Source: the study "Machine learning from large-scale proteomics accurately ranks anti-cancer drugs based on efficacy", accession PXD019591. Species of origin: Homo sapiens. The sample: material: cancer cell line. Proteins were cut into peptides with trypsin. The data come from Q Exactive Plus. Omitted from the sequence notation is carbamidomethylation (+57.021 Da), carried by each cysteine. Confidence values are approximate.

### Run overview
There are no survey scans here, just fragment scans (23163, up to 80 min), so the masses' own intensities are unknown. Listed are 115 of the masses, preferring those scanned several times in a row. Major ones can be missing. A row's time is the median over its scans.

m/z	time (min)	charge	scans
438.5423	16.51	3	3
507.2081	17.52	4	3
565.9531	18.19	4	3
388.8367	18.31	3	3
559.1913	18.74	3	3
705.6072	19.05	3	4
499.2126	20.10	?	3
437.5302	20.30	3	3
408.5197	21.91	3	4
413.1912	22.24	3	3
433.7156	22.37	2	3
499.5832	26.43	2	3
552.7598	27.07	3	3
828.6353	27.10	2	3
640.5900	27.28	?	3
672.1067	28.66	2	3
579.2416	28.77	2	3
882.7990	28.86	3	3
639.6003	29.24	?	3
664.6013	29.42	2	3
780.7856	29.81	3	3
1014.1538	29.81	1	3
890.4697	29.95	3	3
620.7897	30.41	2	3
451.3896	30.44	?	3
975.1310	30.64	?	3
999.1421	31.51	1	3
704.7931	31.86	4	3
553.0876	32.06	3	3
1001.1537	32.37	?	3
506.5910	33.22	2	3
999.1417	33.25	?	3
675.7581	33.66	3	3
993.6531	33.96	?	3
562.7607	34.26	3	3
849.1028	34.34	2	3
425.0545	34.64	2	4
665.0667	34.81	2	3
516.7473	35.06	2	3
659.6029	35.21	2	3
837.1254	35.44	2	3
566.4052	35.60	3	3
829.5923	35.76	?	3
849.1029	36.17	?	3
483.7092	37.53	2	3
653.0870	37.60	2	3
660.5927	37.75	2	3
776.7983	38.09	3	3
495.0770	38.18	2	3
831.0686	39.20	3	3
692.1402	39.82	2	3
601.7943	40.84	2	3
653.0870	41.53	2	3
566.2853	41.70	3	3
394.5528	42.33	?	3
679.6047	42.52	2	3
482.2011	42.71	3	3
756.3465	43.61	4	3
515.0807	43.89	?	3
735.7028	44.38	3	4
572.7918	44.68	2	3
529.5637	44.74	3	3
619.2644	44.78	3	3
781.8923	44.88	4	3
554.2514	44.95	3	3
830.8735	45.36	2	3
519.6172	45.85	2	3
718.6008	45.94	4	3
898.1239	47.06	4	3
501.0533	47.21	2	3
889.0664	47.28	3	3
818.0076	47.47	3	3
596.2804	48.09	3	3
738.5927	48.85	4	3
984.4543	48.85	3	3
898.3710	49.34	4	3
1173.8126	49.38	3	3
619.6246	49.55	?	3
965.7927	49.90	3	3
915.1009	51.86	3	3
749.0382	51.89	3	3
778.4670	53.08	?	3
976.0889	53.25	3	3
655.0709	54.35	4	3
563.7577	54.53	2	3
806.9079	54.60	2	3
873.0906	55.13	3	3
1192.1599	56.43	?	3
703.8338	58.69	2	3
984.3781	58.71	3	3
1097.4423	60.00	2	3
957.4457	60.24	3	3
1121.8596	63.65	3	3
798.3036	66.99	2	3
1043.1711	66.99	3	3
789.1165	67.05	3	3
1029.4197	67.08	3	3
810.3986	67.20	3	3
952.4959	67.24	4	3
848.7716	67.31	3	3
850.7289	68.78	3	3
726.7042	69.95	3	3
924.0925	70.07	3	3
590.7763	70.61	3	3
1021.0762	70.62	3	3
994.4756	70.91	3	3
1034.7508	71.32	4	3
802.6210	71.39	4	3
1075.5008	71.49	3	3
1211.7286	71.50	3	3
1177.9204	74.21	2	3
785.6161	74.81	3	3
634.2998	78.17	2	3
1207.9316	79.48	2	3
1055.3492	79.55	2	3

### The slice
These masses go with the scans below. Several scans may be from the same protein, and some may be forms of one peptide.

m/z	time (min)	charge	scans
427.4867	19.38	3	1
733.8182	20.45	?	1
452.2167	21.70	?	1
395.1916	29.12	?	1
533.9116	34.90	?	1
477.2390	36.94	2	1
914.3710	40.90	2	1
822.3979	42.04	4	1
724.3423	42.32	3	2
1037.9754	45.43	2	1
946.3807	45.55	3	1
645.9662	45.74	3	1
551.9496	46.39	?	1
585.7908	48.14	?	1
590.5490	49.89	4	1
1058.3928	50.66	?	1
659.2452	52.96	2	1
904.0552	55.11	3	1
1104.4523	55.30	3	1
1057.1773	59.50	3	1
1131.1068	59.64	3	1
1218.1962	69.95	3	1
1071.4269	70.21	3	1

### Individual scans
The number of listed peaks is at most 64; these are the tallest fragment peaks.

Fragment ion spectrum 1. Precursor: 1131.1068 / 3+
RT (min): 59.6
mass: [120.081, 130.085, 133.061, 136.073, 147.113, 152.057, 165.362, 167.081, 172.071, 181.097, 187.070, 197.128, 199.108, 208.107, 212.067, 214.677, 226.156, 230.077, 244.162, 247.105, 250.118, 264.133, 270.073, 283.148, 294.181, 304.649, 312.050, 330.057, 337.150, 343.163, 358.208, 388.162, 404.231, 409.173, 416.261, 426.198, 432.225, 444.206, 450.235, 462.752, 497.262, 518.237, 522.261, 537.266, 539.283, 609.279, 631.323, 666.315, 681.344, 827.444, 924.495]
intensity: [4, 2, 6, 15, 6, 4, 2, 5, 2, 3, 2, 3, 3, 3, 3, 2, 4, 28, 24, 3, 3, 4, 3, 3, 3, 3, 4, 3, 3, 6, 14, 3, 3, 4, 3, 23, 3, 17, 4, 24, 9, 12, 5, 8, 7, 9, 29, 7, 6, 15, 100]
Sequence: RSS[+79.9663]MS[+79.9663]SCGSSGYFSSSPTLSSS[+79.9663]PPVLCNPK
Estimated probability: 0.15
Could also be: RS[+79.9663]SMS[+79.9663]SCGSSGYFSSSPTLSSS[+79.9663]PPVLCNPK [0.15]; RS[+79.9663]S[+79.9663]MSSCGSSGYFSSSPTLSSS[+79.9663]PPVLCNPK [0.10]; RSS[+79.9663]MS[+79.9663]SCGSSGYFSSSPTLS[+79.9663]SSPPVLCNPK [0.05]; something else [0.55]
Too few site-determining ions to place the modification firmly.
From: DEP domain-containing mTOR-interacting protein (DEPTOR, Q8TB45), if the peptide is right
Fragment matches (first sequence): 147.11 y1, 244.16 y2, 358.21 y3, 518.24 y4, 631.32 y5, 827.44 y7, 924.50 y8, 462.75 y8++, 130.09 y1-NH3, 226.16 y2-H2O, 497.26 y9-H3PO4++, 444.21 b4-H3PO4, 181.10 int. PT-H2O, 197.13 int. PV, 199.11 int. PT, 294.18 int. PPV, 388.16 int. LCN, 409.17 int. FSSS, 681.34 int. PPVLCN, 120.08 imm(F), 136.07 imm(Y)

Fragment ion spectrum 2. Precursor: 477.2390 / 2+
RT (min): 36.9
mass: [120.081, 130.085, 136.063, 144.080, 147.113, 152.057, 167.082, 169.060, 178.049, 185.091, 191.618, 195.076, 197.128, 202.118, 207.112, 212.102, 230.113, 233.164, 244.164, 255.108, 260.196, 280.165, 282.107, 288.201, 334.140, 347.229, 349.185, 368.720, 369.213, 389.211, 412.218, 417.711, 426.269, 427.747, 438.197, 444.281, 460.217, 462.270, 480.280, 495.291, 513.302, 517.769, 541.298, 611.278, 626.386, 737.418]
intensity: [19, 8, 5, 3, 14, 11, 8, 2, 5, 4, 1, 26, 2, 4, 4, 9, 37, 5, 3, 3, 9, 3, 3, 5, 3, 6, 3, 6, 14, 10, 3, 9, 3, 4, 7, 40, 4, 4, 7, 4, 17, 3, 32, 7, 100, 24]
Sequence: TQLS[+79.9663]PSIK
Estimated probability: 0.99
From: Biorientation of chromosomes in cell division protein 1-like 1 (BOD1L1, Q8NFC6)
Fragment matches: 147.11 y1, 260.20 y2, 347.23 y3, 444.28 y4, 611.28 y5, 230.11 b2, 130.09 y1-NH3, 426.27 y4-H2O, 513.30 y5-H3PO4, 626.39 y6-H3PO4, 417.71 y7-H2O++, 212.10 b2-H2O, 412.22 b4-H3PO4, 202.12 a2, 167.08 int. PS-H2O, 185.09 int. PS

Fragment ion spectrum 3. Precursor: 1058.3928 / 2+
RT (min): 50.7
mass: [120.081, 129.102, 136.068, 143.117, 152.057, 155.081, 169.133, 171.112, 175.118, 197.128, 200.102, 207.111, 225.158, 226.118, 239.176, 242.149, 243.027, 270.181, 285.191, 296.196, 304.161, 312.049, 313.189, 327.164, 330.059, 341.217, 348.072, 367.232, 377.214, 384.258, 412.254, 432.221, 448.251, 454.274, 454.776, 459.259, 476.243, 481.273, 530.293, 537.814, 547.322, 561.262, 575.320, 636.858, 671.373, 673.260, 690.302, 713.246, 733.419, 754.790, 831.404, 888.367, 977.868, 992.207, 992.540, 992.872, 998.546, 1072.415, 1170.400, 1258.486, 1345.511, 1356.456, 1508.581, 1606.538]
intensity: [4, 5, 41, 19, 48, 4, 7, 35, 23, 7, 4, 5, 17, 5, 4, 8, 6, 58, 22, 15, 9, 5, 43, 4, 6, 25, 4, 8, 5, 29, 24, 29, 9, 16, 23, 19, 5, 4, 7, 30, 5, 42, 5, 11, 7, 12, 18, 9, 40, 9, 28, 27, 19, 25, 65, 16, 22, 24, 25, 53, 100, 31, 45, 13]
Sequence: GLVAAYSGES[+79.9663]DS[+79.9663]EEEQER
Estimated probability: 0.98
From: RNA-binding protein 10 (RBM10, P98175)
Fragment matches: 175.12 y1, 304.16 y2, 432.22 y3, 561.26 y4, 690.30 y5, 171.11 b2, 270.18 b3, 341.22 b4, 412.25 b5, 575.32 b6, 888.37 y7-H3PO4, 1170.40 y9-H3PO4, 1356.46 y11-H3PO4, 1606.54 y13-H3PO4, 143.12 a2, 384.26 a5, 547.32 a6, 242.15 int. VAA

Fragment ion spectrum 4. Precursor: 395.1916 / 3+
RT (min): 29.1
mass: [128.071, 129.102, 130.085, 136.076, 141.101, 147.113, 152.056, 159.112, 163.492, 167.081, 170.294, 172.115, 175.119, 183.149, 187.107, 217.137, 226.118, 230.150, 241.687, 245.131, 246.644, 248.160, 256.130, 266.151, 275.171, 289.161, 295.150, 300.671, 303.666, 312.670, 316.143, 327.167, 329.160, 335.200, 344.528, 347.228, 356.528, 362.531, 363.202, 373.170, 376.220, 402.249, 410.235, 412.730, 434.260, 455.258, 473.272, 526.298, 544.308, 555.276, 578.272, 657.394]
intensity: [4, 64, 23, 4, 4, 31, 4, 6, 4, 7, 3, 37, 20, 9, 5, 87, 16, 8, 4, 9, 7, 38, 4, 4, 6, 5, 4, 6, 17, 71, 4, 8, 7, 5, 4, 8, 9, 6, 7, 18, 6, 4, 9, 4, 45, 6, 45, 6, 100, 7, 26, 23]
Sequence: DKEIS[+79.9663]PSVTK
Estimated probability: 0.99
From: RING1 and YY1-binding protein (RYBP, Q8N488)
Fragment matches: 147.11 y1, 248.16 y2, 347.23 y3, 434.26 y4, 373.17 b3, 129.10 y1-H2O, 130.09 y1-NH3, 230.15 y2-H2O, 300.67 y6-H3PO4++, 226.12 b2-H2O, 555.28 b5-H3PO4, 362.53 prec-H3PO4+++

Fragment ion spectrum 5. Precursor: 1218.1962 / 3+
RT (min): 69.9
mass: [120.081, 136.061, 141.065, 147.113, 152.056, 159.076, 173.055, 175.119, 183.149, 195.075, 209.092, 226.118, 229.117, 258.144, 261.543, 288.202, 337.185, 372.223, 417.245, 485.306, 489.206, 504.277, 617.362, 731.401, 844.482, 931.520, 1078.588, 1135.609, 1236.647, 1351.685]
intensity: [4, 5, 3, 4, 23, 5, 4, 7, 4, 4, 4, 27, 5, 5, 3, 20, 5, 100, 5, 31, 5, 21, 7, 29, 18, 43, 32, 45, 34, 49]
Sequence: EGAS[+79.9663]PTSSSNEDSAANGSAETSALDTGFSLNLSELR
Estimated probability: 0.40
Could also be: EGASPTSSSNEDSAANGSAETS[+79.9663]ALDTGFSLNLSELR [0.05]; EGASPTS[+79.9663]SSNEDSAANGSAETSALDTGFSLNLSELR [0.05]; EGASPTSS[+79.9663]SNEDSAANGSAETSALDTGFSLNLSELR [0.05]; something else [0.45]
Too few site-determining ions to place the modification firmly.
From: Pro-interleukin-16 (IL16, Q14005), if the peptide is right
Fragment matches (first sequence): 175.12 y1, 288.20 y2, 417.25 y3, 504.28 y4, 617.36 y5, 731.40 y6, 844.48 y7, 931.52 y8, 1078.59 y9, 1135.61 y10, 1236.65 y11, 1351.69 y12, 159.08 a2, 229.12 int. LD, 120.08 imm(F)

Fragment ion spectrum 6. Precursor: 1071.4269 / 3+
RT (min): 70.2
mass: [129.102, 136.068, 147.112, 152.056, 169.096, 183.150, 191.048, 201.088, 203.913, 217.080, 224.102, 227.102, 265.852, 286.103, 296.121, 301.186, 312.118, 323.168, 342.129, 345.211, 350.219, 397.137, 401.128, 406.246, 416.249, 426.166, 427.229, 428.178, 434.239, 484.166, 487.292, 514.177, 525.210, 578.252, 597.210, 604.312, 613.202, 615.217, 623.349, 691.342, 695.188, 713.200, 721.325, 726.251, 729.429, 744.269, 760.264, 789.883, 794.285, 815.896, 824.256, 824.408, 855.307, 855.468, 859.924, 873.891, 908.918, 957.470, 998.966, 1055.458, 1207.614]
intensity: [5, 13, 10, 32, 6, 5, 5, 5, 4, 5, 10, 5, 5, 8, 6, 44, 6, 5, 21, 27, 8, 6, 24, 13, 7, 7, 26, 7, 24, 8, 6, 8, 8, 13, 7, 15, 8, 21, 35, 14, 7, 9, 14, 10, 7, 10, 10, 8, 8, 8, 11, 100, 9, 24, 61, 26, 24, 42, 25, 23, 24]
Sequence: [+42.0106]-ASES[+79.9663]DTEEFYDAPEDVHLGGGYPVGS[+79.9663]PGK
Estimated probability: 0.70
Could also be: [+42.0106]-AS[+79.9663]ESDTEEFYDAPEDVHLGGGYPVGS[+79.9663]PGK [0.10]; [+42.0106]-ASESDT[+79.9663]EEFYDAPEDVHLGGGYPVGS[+79.9663]PGK [0.10]
Too few site-determining ions to place the modification firmly.
From: WD repeat-containing protein 44 (WDR44, Q5JSH3)
Fragment matches (first sequence): 147.11 y1, 301.19 y3, 525.21 y5, 721.33 y7, 1055.46 y11, 908.92 y18++, 201.09 b2, 713.20 b6, 129.10 y1-H2O, 427.23 y5-H3PO4, 623.35 y7-H3PO4, 957.47 y11-H3PO4, 1207.61 y13-H3PO4, 604.31 y13-H3PO4++, 824.41 y17-H3PO4++, 859.92 y18-H3PO4++, 998.97 y20-H3PO4++, 312.12 b3-H2O, 514.18 b5-H3PO4, 615.22 b6-H3PO4, 695.19 b6-H2O, 744.27 b7-H3PO4, 169.10 int. AP, 217.08 int. SE, 227.10 int. PE, 342.13 int. PED, 350.22 int. VHL, 426.17 int. FYD, 578.25 int. PEDVH, 691.34 int. PEDVHL

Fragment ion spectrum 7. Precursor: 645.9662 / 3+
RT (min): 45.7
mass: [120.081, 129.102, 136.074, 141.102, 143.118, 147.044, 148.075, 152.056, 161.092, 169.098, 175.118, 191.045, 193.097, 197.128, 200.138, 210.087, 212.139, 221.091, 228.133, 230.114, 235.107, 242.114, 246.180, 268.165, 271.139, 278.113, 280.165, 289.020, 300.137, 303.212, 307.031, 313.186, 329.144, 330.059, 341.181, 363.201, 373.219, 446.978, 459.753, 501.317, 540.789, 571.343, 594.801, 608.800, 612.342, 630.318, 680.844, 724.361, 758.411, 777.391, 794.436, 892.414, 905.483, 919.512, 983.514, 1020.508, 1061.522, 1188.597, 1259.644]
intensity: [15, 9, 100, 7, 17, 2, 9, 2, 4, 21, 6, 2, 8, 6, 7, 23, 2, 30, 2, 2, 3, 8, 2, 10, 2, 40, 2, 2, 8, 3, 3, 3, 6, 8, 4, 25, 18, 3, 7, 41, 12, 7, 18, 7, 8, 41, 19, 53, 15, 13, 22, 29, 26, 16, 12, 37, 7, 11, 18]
Sequence: KYGGISTAS[+79.9663]VDFEQPTR
Estimated probability: 0.50
Could also be: KYGGIS[+79.9663]TASVDFEQPTR [0.20]; KYGGIST[+79.9663]ASVDFEQPTR [0.15]; something else [0.15]
Too few site-determining ions to place the modification firmly.
From: RNA-binding protein 10 (RBM10, P98175)
Fragment matches (first sequence): 175.12 y1, 373.22 y3, 630.32 y5, 777.39 y6, 892.41 y7, 1061.52 b11-H3PO4, 228.13 int. GGI, 278.11 int. YGG, 120.08 imm(F), 136.07 imm(Y)

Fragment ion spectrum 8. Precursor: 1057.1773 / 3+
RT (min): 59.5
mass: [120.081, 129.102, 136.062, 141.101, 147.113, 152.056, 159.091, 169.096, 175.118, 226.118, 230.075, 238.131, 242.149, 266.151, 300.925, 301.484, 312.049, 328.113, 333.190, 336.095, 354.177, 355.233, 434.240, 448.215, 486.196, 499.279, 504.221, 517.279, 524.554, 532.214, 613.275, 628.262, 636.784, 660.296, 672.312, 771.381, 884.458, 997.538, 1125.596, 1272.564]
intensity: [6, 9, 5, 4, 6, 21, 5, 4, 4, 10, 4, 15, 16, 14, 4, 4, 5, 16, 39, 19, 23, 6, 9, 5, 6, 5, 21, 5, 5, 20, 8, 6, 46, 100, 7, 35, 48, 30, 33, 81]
Sequence: FQHTSAVILQLQPAS[+79.9663]PVPQQCVPDDWK
Estimated probability: 0.90
From: Isoform 5 of Polyhomeotic-like protein 2 (PHC2, Q8IXK0-5)
Fragment matches: 147.11 y1, 333.19 y2, 448.22 y3, 660.30 y5, 1272.56 y10, 636.78 y10++, 672.31 b6, 771.38 b7, 884.46 b8, 997.54 b9, 499.28 b9++, 1125.60 b10, 129.10 y1-H2O, 628.26 y10-NH3++, 141.10 int. PA-CO, 169.10 int. PA, 226.12 int. QP, 242.15 int. LQ, 328.11 int. PDD, 336.10 int. PAS[+79.9663], 354.18 int. PQQ, 355.23 int. ILQ, 532.21 int. PAS[+79.9663]PV, 613.28 int. PQQCV, 120.08 imm(F), 159.09 imm(W)

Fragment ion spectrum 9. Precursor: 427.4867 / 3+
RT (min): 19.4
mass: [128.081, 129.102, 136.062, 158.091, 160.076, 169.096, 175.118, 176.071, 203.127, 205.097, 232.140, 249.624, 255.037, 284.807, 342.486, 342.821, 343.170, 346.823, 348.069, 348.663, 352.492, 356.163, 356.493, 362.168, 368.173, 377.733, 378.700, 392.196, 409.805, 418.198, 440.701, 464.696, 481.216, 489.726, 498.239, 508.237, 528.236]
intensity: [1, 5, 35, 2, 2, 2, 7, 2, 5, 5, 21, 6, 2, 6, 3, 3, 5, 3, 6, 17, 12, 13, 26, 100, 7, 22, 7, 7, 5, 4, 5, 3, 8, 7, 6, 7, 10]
Sequence: S[+79.9663]YS[+79.9663]REHEGR
Estimated probability: 0.90
From: Dual specificity protein kinase CLK3 (CLK3, P49761)
Fragment matches: 175.12 y1, 232.14 y2, 498.24 y4, 249.62 y4++, 392.20 y6++, 158.09 y1-NH3, 343.17 y3-H2O, 481.22 y4-NH3, 508.24 y8-H3PO4++

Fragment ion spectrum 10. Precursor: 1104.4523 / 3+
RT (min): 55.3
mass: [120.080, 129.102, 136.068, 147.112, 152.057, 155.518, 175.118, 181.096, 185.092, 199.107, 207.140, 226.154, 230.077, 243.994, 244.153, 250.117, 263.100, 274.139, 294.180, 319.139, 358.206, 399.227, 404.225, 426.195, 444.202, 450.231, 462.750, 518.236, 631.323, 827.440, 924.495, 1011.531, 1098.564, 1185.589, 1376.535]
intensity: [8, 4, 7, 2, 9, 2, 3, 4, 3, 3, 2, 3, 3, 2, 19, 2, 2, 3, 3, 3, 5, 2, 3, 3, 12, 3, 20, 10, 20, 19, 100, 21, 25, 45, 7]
Sequence: RS[+79.9663]SMSSCGSSGYFSSS[+79.9663]PTLSSSPPVLCNPK
Estimated probability: 0.20
Could also be: RSS[+79.9663]MSSCGSSGYFSSS[+79.9663]PTLSSSPPVLCNPK [0.20]; something else [0.60]
Too few site-determining ions to place the modification firmly.
From: DEP domain-containing mTOR-interacting protein (DEPTOR, Q8TB45), if the peptide is right
Fragment matches (first sequence): 147.11 y1, 358.21 y3, 518.24 y4, 631.32 y5, 827.44 y7, 924.50 y8, 462.75 y8++, 1011.53 y9, 1098.56 y10, 1185.59 y11, 129.10 y1-H2O, 226.15 y2-H2O, 444.20 b4-H3PO4, 1376.54 b13-H3PO4, 181.10 int. PT-H2O, 185.09 int. SP, 199.11 int. PT, 294.18 int. PPV, 120.08 imm(F)

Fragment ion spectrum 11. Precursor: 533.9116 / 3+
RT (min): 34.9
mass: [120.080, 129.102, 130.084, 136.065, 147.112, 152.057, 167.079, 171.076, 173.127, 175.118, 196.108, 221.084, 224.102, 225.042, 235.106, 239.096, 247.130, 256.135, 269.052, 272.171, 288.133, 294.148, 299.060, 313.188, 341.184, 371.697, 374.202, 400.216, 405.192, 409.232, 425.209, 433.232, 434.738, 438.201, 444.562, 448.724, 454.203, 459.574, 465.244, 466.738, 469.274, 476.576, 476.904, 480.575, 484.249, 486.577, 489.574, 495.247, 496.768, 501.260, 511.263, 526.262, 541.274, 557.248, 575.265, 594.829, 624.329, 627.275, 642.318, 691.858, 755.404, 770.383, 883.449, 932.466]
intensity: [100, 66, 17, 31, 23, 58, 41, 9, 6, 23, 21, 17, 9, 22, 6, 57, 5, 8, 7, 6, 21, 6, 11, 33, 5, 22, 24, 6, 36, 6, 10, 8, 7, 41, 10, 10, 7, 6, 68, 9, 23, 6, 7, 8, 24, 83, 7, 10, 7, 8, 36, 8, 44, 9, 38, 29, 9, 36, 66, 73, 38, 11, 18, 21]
Sequence: TS[+79.9663]PSKSPFLHSGM[+15.9949]K
Estimated probability: 0.75
Could also be: T[+79.9663]SPSKSPFLHSGM[+15.9949]K [0.05]; TSPSKS[+79.9663]PFLHSGM[+15.9949]K [0.05]; something else [0.15]
Too few site-determining ions to place the modification firmly.
From: AT-rich interactive domain-containing protein 1A (ARID1A, O14497)
Fragment matches (first sequence): 147.11 y1, 294.15 y2, 438.20 y4, 575.27 y5, 288.13 y5++, 932.47 y8, 466.74 y8++, 444.56 y12+++, 269.05 b2, 129.10 y1-H2O, 130.08 y1-NH3, 374.20 y4-CH4SO, 511.26 y5-CH4SO, 557.25 y5-H2O, 256.14 y5-CH4SO++, 434.74 y8-CH4SO++, 171.08 b2-H3PO4, 501.26 prec-H3PO4+++, 313.19 int. PSK, 400.22 int. PSKS, 120.08 imm(F)

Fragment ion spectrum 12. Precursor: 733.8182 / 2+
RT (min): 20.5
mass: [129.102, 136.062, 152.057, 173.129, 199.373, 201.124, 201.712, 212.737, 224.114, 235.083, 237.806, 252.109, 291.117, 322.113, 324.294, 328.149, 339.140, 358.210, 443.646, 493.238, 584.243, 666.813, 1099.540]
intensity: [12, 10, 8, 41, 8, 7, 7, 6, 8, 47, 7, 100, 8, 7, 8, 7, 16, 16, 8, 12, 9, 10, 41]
Sequence: NHSSGTVSATS[+79.9663]PNK
Estimated probability: 0.50
Could also be: NHSSGTVS[+79.9663]ATSPNK [0.25]; NHSSGTVSAT[+79.9663]SPNK [0.10]; something else [0.15]
Too few site-determining ions to place the modification firmly.
From: HMG box-containing protein 1 (HBP1, O60381)
Fragment matches (first sequence): 358.21 y3, 252.11 b2, 339.14 b3, 584.24 b6, 129.10 y1-H2O, 235.08 b2-NH3, 322.11 b3-NH3, 224.11 a2, 173.13 int. TV-CO, 201.12 int. TV

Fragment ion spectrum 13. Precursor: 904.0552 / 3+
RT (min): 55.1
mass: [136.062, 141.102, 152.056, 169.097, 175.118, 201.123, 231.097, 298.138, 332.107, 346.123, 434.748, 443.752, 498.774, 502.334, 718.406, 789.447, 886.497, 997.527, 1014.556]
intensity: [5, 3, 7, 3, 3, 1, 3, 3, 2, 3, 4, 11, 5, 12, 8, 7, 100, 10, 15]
Sequence: ESDMEHS[+79.9663]PSATEDSLQPATDLLTR
Estimated probability: 0.60
Could also be: ESDMEHSPS[+79.9663]ATEDSLQPATDLLTR [0.15]; ESDMEHSPSAT[+79.9663]EDSLQPATDLLTR [0.05]; ESDMEHSPSATEDS[+79.9663]LQPATDLLTR [0.05]
Too few site-determining ions to place the modification firmly.
From: Zinc finger protein ZFPM2 (ZFPM2, Q8WW38)
Fragment matches (first sequence): 175.12 y1, 502.33 y4, 718.41 y6, 789.45 y7, 886.50 y8, 443.75 y8++, 1014.56 y9, 332.11 b3, 434.75 y8-H2O++, 997.53 y9-NH3, 498.77 y9-H2O++, 141.10 int. PA-CO, 169.10 int. PA, 201.12 int. SL, 231.10 int. TE, 346.12 int. TED

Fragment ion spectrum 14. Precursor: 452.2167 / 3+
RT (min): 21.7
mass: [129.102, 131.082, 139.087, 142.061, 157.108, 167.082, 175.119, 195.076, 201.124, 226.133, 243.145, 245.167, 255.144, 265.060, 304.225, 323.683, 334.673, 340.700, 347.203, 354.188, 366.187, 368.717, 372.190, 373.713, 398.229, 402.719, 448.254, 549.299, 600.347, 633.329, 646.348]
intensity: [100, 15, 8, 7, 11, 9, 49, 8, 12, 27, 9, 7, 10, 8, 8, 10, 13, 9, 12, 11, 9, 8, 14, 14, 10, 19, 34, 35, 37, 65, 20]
Sequence: TNKPST[+79.9663]PTTATR
Estimated probability: 0.45
Could also be: TNKPS[+79.9663]TPTTATR [0.30]; T[+79.9663]NKPSTPTTATR [0.15]
Too few site-determining ions to place the modification firmly.
From: Spastin (SPAST, Q9UBP0)
Fragment matches (first sequence): 175.12 y1, 347.20 y3, 448.25 y4, 549.30 y5, 646.35 y6, 323.68 y6++, 157.11 y1-H2O

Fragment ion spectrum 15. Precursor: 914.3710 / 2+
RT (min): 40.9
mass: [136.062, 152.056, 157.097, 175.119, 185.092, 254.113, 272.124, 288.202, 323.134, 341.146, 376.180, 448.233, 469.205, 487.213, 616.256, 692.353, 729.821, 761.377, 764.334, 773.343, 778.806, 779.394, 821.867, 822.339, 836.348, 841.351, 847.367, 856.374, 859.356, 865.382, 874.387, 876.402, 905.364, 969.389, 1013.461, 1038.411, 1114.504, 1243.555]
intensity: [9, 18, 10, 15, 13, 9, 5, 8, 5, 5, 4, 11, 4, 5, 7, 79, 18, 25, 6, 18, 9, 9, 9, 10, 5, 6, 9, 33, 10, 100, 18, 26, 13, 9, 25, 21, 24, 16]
Sequence: SPSSQETHDS[+79.9663]PFCLR
Estimated probability: 0.99
From: DEP domain-containing mTOR-interacting protein (DEPTOR, Q8TB45)
Fragment matches: 175.12 y1, 288.20 y2, 448.23 y3, 692.35 y5, 859.36 y6, 778.81 y12++, 185.09 b2, 272.12 b3, 487.21 b5, 616.26 b6, 969.39 b9, 761.38 y6-H3PO4, 876.40 y7-H3PO4, 1013.46 y8-H3PO4, 1114.50 y9-H3PO4, 1243.56 y10-H3PO4, 729.82 y12-H3PO4++, 773.34 y13-H3PO4++, 821.87 y14-H3PO4++, 254.11 b3-H2O, 341.15 b4-H2O, 469.21 b5-H2O, 836.35 b8-H2O, 1038.41 b10-H3PO4, 157.10 a2, 865.38 prec-H3PO4++, 905.36 prec-H2O++

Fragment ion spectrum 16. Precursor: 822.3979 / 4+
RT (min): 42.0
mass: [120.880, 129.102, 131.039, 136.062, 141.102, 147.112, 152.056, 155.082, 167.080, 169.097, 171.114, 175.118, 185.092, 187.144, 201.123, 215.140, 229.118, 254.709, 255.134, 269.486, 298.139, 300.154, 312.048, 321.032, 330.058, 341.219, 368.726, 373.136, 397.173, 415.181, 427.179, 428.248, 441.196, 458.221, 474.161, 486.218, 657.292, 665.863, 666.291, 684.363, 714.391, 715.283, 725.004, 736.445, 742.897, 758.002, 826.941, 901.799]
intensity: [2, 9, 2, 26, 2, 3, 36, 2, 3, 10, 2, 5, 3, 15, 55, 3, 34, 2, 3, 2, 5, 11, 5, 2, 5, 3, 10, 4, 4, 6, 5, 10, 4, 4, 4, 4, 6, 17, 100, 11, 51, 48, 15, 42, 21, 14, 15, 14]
Sequence: DLADAPAEELQEKGS[+79.9663]PAGPPPSQGQPAARPPK
Estimated probability: 0.90
From: Protein cramped-like (CRAMP1, Q96RY5)
Fragment matches: 147.11 y1, 341.22 y3, 171.11 y3++, 736.45 y7, 368.73 y7++, 665.86 y13++, 714.39 y14++, 742.90 y15++, 826.94 y17++, 229.12 b2, 300.15 b3, 415.18 b4, 486.22 b5, 129.10 y1-H2O, 397.17 b4-H2O, 201.12 a2, 458.22 a5, 141.10 int. AP-CO, 155.08 int. GP, 167.08 int. PS-H2O, 169.10 int. AP, 185.09 int. PS, 298.14 int. PAE, 427.18 int. PAEE

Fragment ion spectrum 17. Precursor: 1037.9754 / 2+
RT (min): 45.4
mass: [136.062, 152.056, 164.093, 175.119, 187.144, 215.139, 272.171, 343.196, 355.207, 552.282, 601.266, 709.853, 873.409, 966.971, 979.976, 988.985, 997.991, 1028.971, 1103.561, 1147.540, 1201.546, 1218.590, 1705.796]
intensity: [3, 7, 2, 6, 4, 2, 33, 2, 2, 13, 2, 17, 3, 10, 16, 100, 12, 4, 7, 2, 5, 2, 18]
Sequence: TLQTDSIDSFETQRT[+79.9663]PR
Estimated probability: 0.90
Could also be: TLQTDSIDS[+79.9663]FETQRTPR [0.05]
Too few site-determining ions to place the modification firmly.
From: Retinoblastoma-associated protein (RB1, P06400)
Fragment matches (first sequence): 175.12 y1, 272.17 y2, 601.27 y9++, 215.14 b2, 343.20 b3, 355.21 y3-H3PO4, 1103.56 y9-H3PO4, 552.28 y9-H3PO4++, 1218.59 y10-H3PO4, 709.85 y12-H3PO4++, 1705.80 b15-H3PO4, 187.14 a2, 988.99 prec-H3PO4++, 1028.97 prec-H2O++

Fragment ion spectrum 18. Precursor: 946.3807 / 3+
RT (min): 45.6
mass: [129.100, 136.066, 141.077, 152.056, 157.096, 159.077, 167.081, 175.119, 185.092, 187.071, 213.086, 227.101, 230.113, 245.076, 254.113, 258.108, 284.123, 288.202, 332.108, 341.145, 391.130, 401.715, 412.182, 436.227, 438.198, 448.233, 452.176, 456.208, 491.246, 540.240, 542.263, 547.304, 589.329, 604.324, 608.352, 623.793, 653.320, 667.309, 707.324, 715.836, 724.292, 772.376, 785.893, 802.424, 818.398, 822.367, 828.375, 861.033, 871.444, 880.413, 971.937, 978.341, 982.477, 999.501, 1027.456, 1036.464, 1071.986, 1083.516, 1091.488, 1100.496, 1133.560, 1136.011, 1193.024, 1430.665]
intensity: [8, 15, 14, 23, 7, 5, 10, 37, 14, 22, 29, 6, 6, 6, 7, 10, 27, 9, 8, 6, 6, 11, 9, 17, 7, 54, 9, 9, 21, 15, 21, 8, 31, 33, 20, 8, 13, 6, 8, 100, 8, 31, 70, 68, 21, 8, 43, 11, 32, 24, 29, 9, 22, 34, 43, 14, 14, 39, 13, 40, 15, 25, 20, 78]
Sequence: MGSDGESDQASGTSSDEVQS[+79.9663]PTGVCLR
Estimated probability: 0.90
From: Cyclin-dependent kinase 17 (CDK17, Q00537)
Fragment matches: 175.12 y1, 288.20 y2, 448.23 y3, 547.30 y4, 604.32 y5, 802.42 y7, 401.72 y7++, 391.13 b4, 978.34 b10, 871.44 y8-H3PO4, 436.23 y8-H3PO4++, 999.50 y9-H3PO4, 540.24 y9-H2O++, 332.11 int. ESD

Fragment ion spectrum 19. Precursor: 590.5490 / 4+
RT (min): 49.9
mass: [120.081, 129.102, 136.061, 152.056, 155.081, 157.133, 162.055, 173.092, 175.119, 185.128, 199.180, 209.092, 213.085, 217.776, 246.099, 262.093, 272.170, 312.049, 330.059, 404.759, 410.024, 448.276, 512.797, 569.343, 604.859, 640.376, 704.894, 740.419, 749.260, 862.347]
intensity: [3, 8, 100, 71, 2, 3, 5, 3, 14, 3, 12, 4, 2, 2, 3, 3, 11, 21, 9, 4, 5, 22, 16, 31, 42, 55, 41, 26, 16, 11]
Sequence: ENS[+79.9663]REALAEAALESPRPALVR
Estimated probability: 0.90
From: Na(+)/H(+) exchange regulatory cofactor NHE-RF1 (NHERF1, O14745)
Fragment matches: 175.12 y1, 404.76 y7++, 448.28 y8++, 512.80 y9++, 569.34 y10++, 604.86 y11++, 640.38 y12++, 704.89 y13++, 740.42 y14++, 749.26 b6-H2O, 862.35 b7-H2O, 157.13 int. AL-CO, 185.13 int. AL

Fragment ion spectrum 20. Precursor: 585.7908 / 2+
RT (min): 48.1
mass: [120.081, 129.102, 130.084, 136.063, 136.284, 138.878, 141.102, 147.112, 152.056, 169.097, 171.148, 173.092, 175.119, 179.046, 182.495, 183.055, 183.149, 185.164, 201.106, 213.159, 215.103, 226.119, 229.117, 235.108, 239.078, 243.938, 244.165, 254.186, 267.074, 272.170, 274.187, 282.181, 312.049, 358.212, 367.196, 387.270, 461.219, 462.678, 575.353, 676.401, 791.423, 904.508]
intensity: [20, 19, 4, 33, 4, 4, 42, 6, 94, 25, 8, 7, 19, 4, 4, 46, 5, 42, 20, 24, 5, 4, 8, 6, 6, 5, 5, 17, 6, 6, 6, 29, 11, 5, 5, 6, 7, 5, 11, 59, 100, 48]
Sequence: S[+79.9663]VIDTSTIVR
Estimated probability: 0.99
From: Striatin (STRN, O43815)
Fragment matches: 175.12 y1, 274.19 y2, 387.27 y3, 575.35 y5, 676.40 y6, 791.42 y7, 904.51 y8, 267.07 b2, 169.10 b2-H3PO4, 282.18 b3-H3PO4, 239.08 a2

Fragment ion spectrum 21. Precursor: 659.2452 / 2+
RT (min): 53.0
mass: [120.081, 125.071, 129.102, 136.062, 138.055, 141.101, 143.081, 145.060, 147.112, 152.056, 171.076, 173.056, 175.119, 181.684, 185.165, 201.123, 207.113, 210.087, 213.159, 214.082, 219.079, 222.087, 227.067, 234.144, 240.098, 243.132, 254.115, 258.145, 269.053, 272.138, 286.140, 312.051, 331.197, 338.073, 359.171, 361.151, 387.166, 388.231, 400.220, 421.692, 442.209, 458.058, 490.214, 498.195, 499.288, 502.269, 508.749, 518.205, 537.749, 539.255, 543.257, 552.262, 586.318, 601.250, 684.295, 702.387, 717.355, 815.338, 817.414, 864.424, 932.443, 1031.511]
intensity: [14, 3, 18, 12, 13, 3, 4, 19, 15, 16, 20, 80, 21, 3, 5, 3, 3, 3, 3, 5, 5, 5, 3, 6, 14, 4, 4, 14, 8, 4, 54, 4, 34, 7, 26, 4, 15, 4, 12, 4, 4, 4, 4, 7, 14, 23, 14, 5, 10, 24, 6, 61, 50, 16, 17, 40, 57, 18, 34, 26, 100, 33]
Sequence: S[+79.9663]TSFMSVS[+79.9663]PSK
Estimated probability: 0.60
Could also be: ST[+79.9663]SFMSVS[+79.9663]PSK [0.35]
Too few site-determining ions to place the modification firmly.
From: DEP domain-containing mTOR-interacting protein (DEPTOR, Q8TB45)
Fragment matches (first sequence): 147.11 y1, 234.14 y2, 331.20 y3, 498.20 y4, 684.30 y6, 815.34 y7, 269.05 b2, 129.10 y1-H2O, 400.22 y4-H3PO4, 499.29 y5-H3PO4, 586.32 y6-H3PO4, 717.36 y7-H3PO4, 864.42 y8-H3PO4, 171.08 b2-H3PO4, 338.07 b3-H2O, 120.08 imm(F)

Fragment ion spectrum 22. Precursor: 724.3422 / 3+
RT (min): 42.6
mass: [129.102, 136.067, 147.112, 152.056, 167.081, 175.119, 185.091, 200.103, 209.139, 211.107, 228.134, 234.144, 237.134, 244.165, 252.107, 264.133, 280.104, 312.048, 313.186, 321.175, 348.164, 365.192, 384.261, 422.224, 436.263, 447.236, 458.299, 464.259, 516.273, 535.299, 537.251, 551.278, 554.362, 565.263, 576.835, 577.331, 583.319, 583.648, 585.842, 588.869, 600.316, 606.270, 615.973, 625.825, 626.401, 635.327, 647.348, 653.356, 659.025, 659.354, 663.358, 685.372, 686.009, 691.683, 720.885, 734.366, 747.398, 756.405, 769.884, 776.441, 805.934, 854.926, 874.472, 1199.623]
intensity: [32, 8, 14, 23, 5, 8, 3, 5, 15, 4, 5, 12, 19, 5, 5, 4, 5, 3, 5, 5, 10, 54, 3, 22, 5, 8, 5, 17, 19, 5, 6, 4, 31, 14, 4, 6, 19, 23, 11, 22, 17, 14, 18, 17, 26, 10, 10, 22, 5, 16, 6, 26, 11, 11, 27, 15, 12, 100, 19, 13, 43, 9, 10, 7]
Sequence: LNHVAAGLVS[+79.9663]PSLKS[+79.9663]DTSSK
Estimated probability: 0.98
From: Serine/arginine-rich splicing factor 11 (SRSF11, Q05519)
Fragment matches: 147.11 y1, 234.14 y2, 321.18 y3, 422.22 y4, 537.25 y5, 565.26 y10++, 228.13 b2, 365.19 b3, 464.26 b4, 535.30 b5, 663.36 b7, 776.44 b8, 129.10 y1-H2O, 606.27 y6-H3PO4, 734.37 y7-H3PO4, 516.27 y10-H3PO4++, 769.88 y15-H3PO4++, 854.93 y17-H3PO4++, 211.11 b2-NH3, 348.16 b3-NH3, 447.24 b4-NH3, 436.26 a4, 691.68 prec-H3PO4+++, 200.10 int. AAG, 313.19 int. AAGL

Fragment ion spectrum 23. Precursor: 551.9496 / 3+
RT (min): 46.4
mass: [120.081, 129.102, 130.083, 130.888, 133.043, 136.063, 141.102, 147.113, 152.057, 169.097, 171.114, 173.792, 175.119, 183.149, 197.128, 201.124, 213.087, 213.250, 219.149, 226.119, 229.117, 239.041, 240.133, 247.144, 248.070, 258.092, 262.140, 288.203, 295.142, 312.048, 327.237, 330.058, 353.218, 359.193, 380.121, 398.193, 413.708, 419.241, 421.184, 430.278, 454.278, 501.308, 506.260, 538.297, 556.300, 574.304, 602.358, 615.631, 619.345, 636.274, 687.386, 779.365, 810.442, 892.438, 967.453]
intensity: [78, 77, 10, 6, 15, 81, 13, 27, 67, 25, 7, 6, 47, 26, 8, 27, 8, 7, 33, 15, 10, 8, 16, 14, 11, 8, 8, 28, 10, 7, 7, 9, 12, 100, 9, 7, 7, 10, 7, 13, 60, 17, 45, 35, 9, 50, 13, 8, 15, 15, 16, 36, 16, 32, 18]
Sequence: KVVSCLSTCIFPDK
Estimated probability: 0.99
From: GDP-L-fucose synthase (GFUS, Q13630)
Fragment matches: 147.11 y1, 262.14 y2, 359.19 y3, 506.26 y4, 619.35 y5, 967.45 y8, 327.24 b3, 574.30 b5, 687.39 b6, 129.10 y1-H2O, 120.08 imm(F), 133.04 imm(C(cam))

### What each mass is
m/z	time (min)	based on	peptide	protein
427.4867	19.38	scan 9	S[+79.9663]YS[+79.9663]REHEGR	CLK3
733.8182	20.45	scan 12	NHSSGTVSATS[+79.9663]PNK (site uncertain)	HBP1
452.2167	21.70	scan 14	TNKPST[+79.9663]PTTATR (site uncertain)	SPAST
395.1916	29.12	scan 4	DKEIS[+79.9663]PSVTK	RYBP
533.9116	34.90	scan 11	TS[+79.9663]PSKSPFLHSGM[+15.9949]K (site uncertain)	ARID1A
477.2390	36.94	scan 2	TQLS[+79.9663]PSIK	BOD1L1
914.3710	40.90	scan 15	SPSSQETHDS[+79.9663]PFCLR	DEPTOR
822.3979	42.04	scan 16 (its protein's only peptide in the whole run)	DLADAPAEELQEKGS[+79.9663]PAGPPPSQGQPAARPPK	CRAMP1 (rests on one peptide)
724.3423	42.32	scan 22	LNHVAAGLVS[+79.9663]PSLKS[+79.9663]DTSSK	SRSF11
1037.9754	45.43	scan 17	TLQTDSIDSFETQRT[+79.9663]PR (site uncertain)	RB1
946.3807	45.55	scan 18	MGSDGESDQASGTSSDEVQS[+79.9663]PTGVCLR	CDK17
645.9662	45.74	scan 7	KYGGISTAS[+79.9663]VDFEQPTR (site uncertain)	RBM10
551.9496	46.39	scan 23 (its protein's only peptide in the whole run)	KVVSCLSTCIFPDK	GFUS (rests on one peptide)
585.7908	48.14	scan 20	S[+79.9663]VIDTSTIVR	STRN
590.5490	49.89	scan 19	ENS[+79.9663]REALAEAALESPRPALVR	NHERF1
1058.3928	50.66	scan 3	GLVAAYSGES[+79.9663]DS[+79.9663]EEEQER	RBM10
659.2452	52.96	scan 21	S[+79.9663]TSFMSVS[+79.9663]PSK (site uncertain)	DEPTOR
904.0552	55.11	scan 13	ESDMEHS[+79.9663]PSATEDSLQPATDLLTR (site uncertain)	ZFPM2
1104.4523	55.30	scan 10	RS[+79.9663]SMSSCGSSGYFSSS[+79.9663]PTLSSSPPVLCNPK (only a guess)	DEPTOR, if the peptide is right
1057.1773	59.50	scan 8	FQHTSAVILQLQPAS[+79.9663]PVPQQCVPDDWK	PHC2
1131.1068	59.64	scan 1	RSS[+79.9663]MS[+79.9663]SCGSSGYFSSSPTLSSS[+79.9663]PPVLCNPK (only a guess)	DEPTOR, if the peptide is right
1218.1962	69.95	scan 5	EGAS[+79.9663]PTSSSNEDSAANGSAETSALDTGFSLNLSELR (only a guess)	IL16, if the peptide is right
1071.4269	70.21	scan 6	[+42.0106]-ASES[+79.9663]DTEEFYDAPEDVHLGGGYPVGS[+79.9663]PGK (site uncertain)	WDR44

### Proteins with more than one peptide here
- Scans 3 and 7: 2 peptides of RNA-binding protein 10 (RBM10, P98175). These scans cover residues 727-744 and 837-853 of its 930 residues.
- Scans 15 and 21: 2 peptides of DEP domain-containing mTOR-interacting protein (DEPTOR, Q8TB45). These scans cover residues 235-249 and 258-268 of its 409 residues. Scans 1 and 10 may belong here too.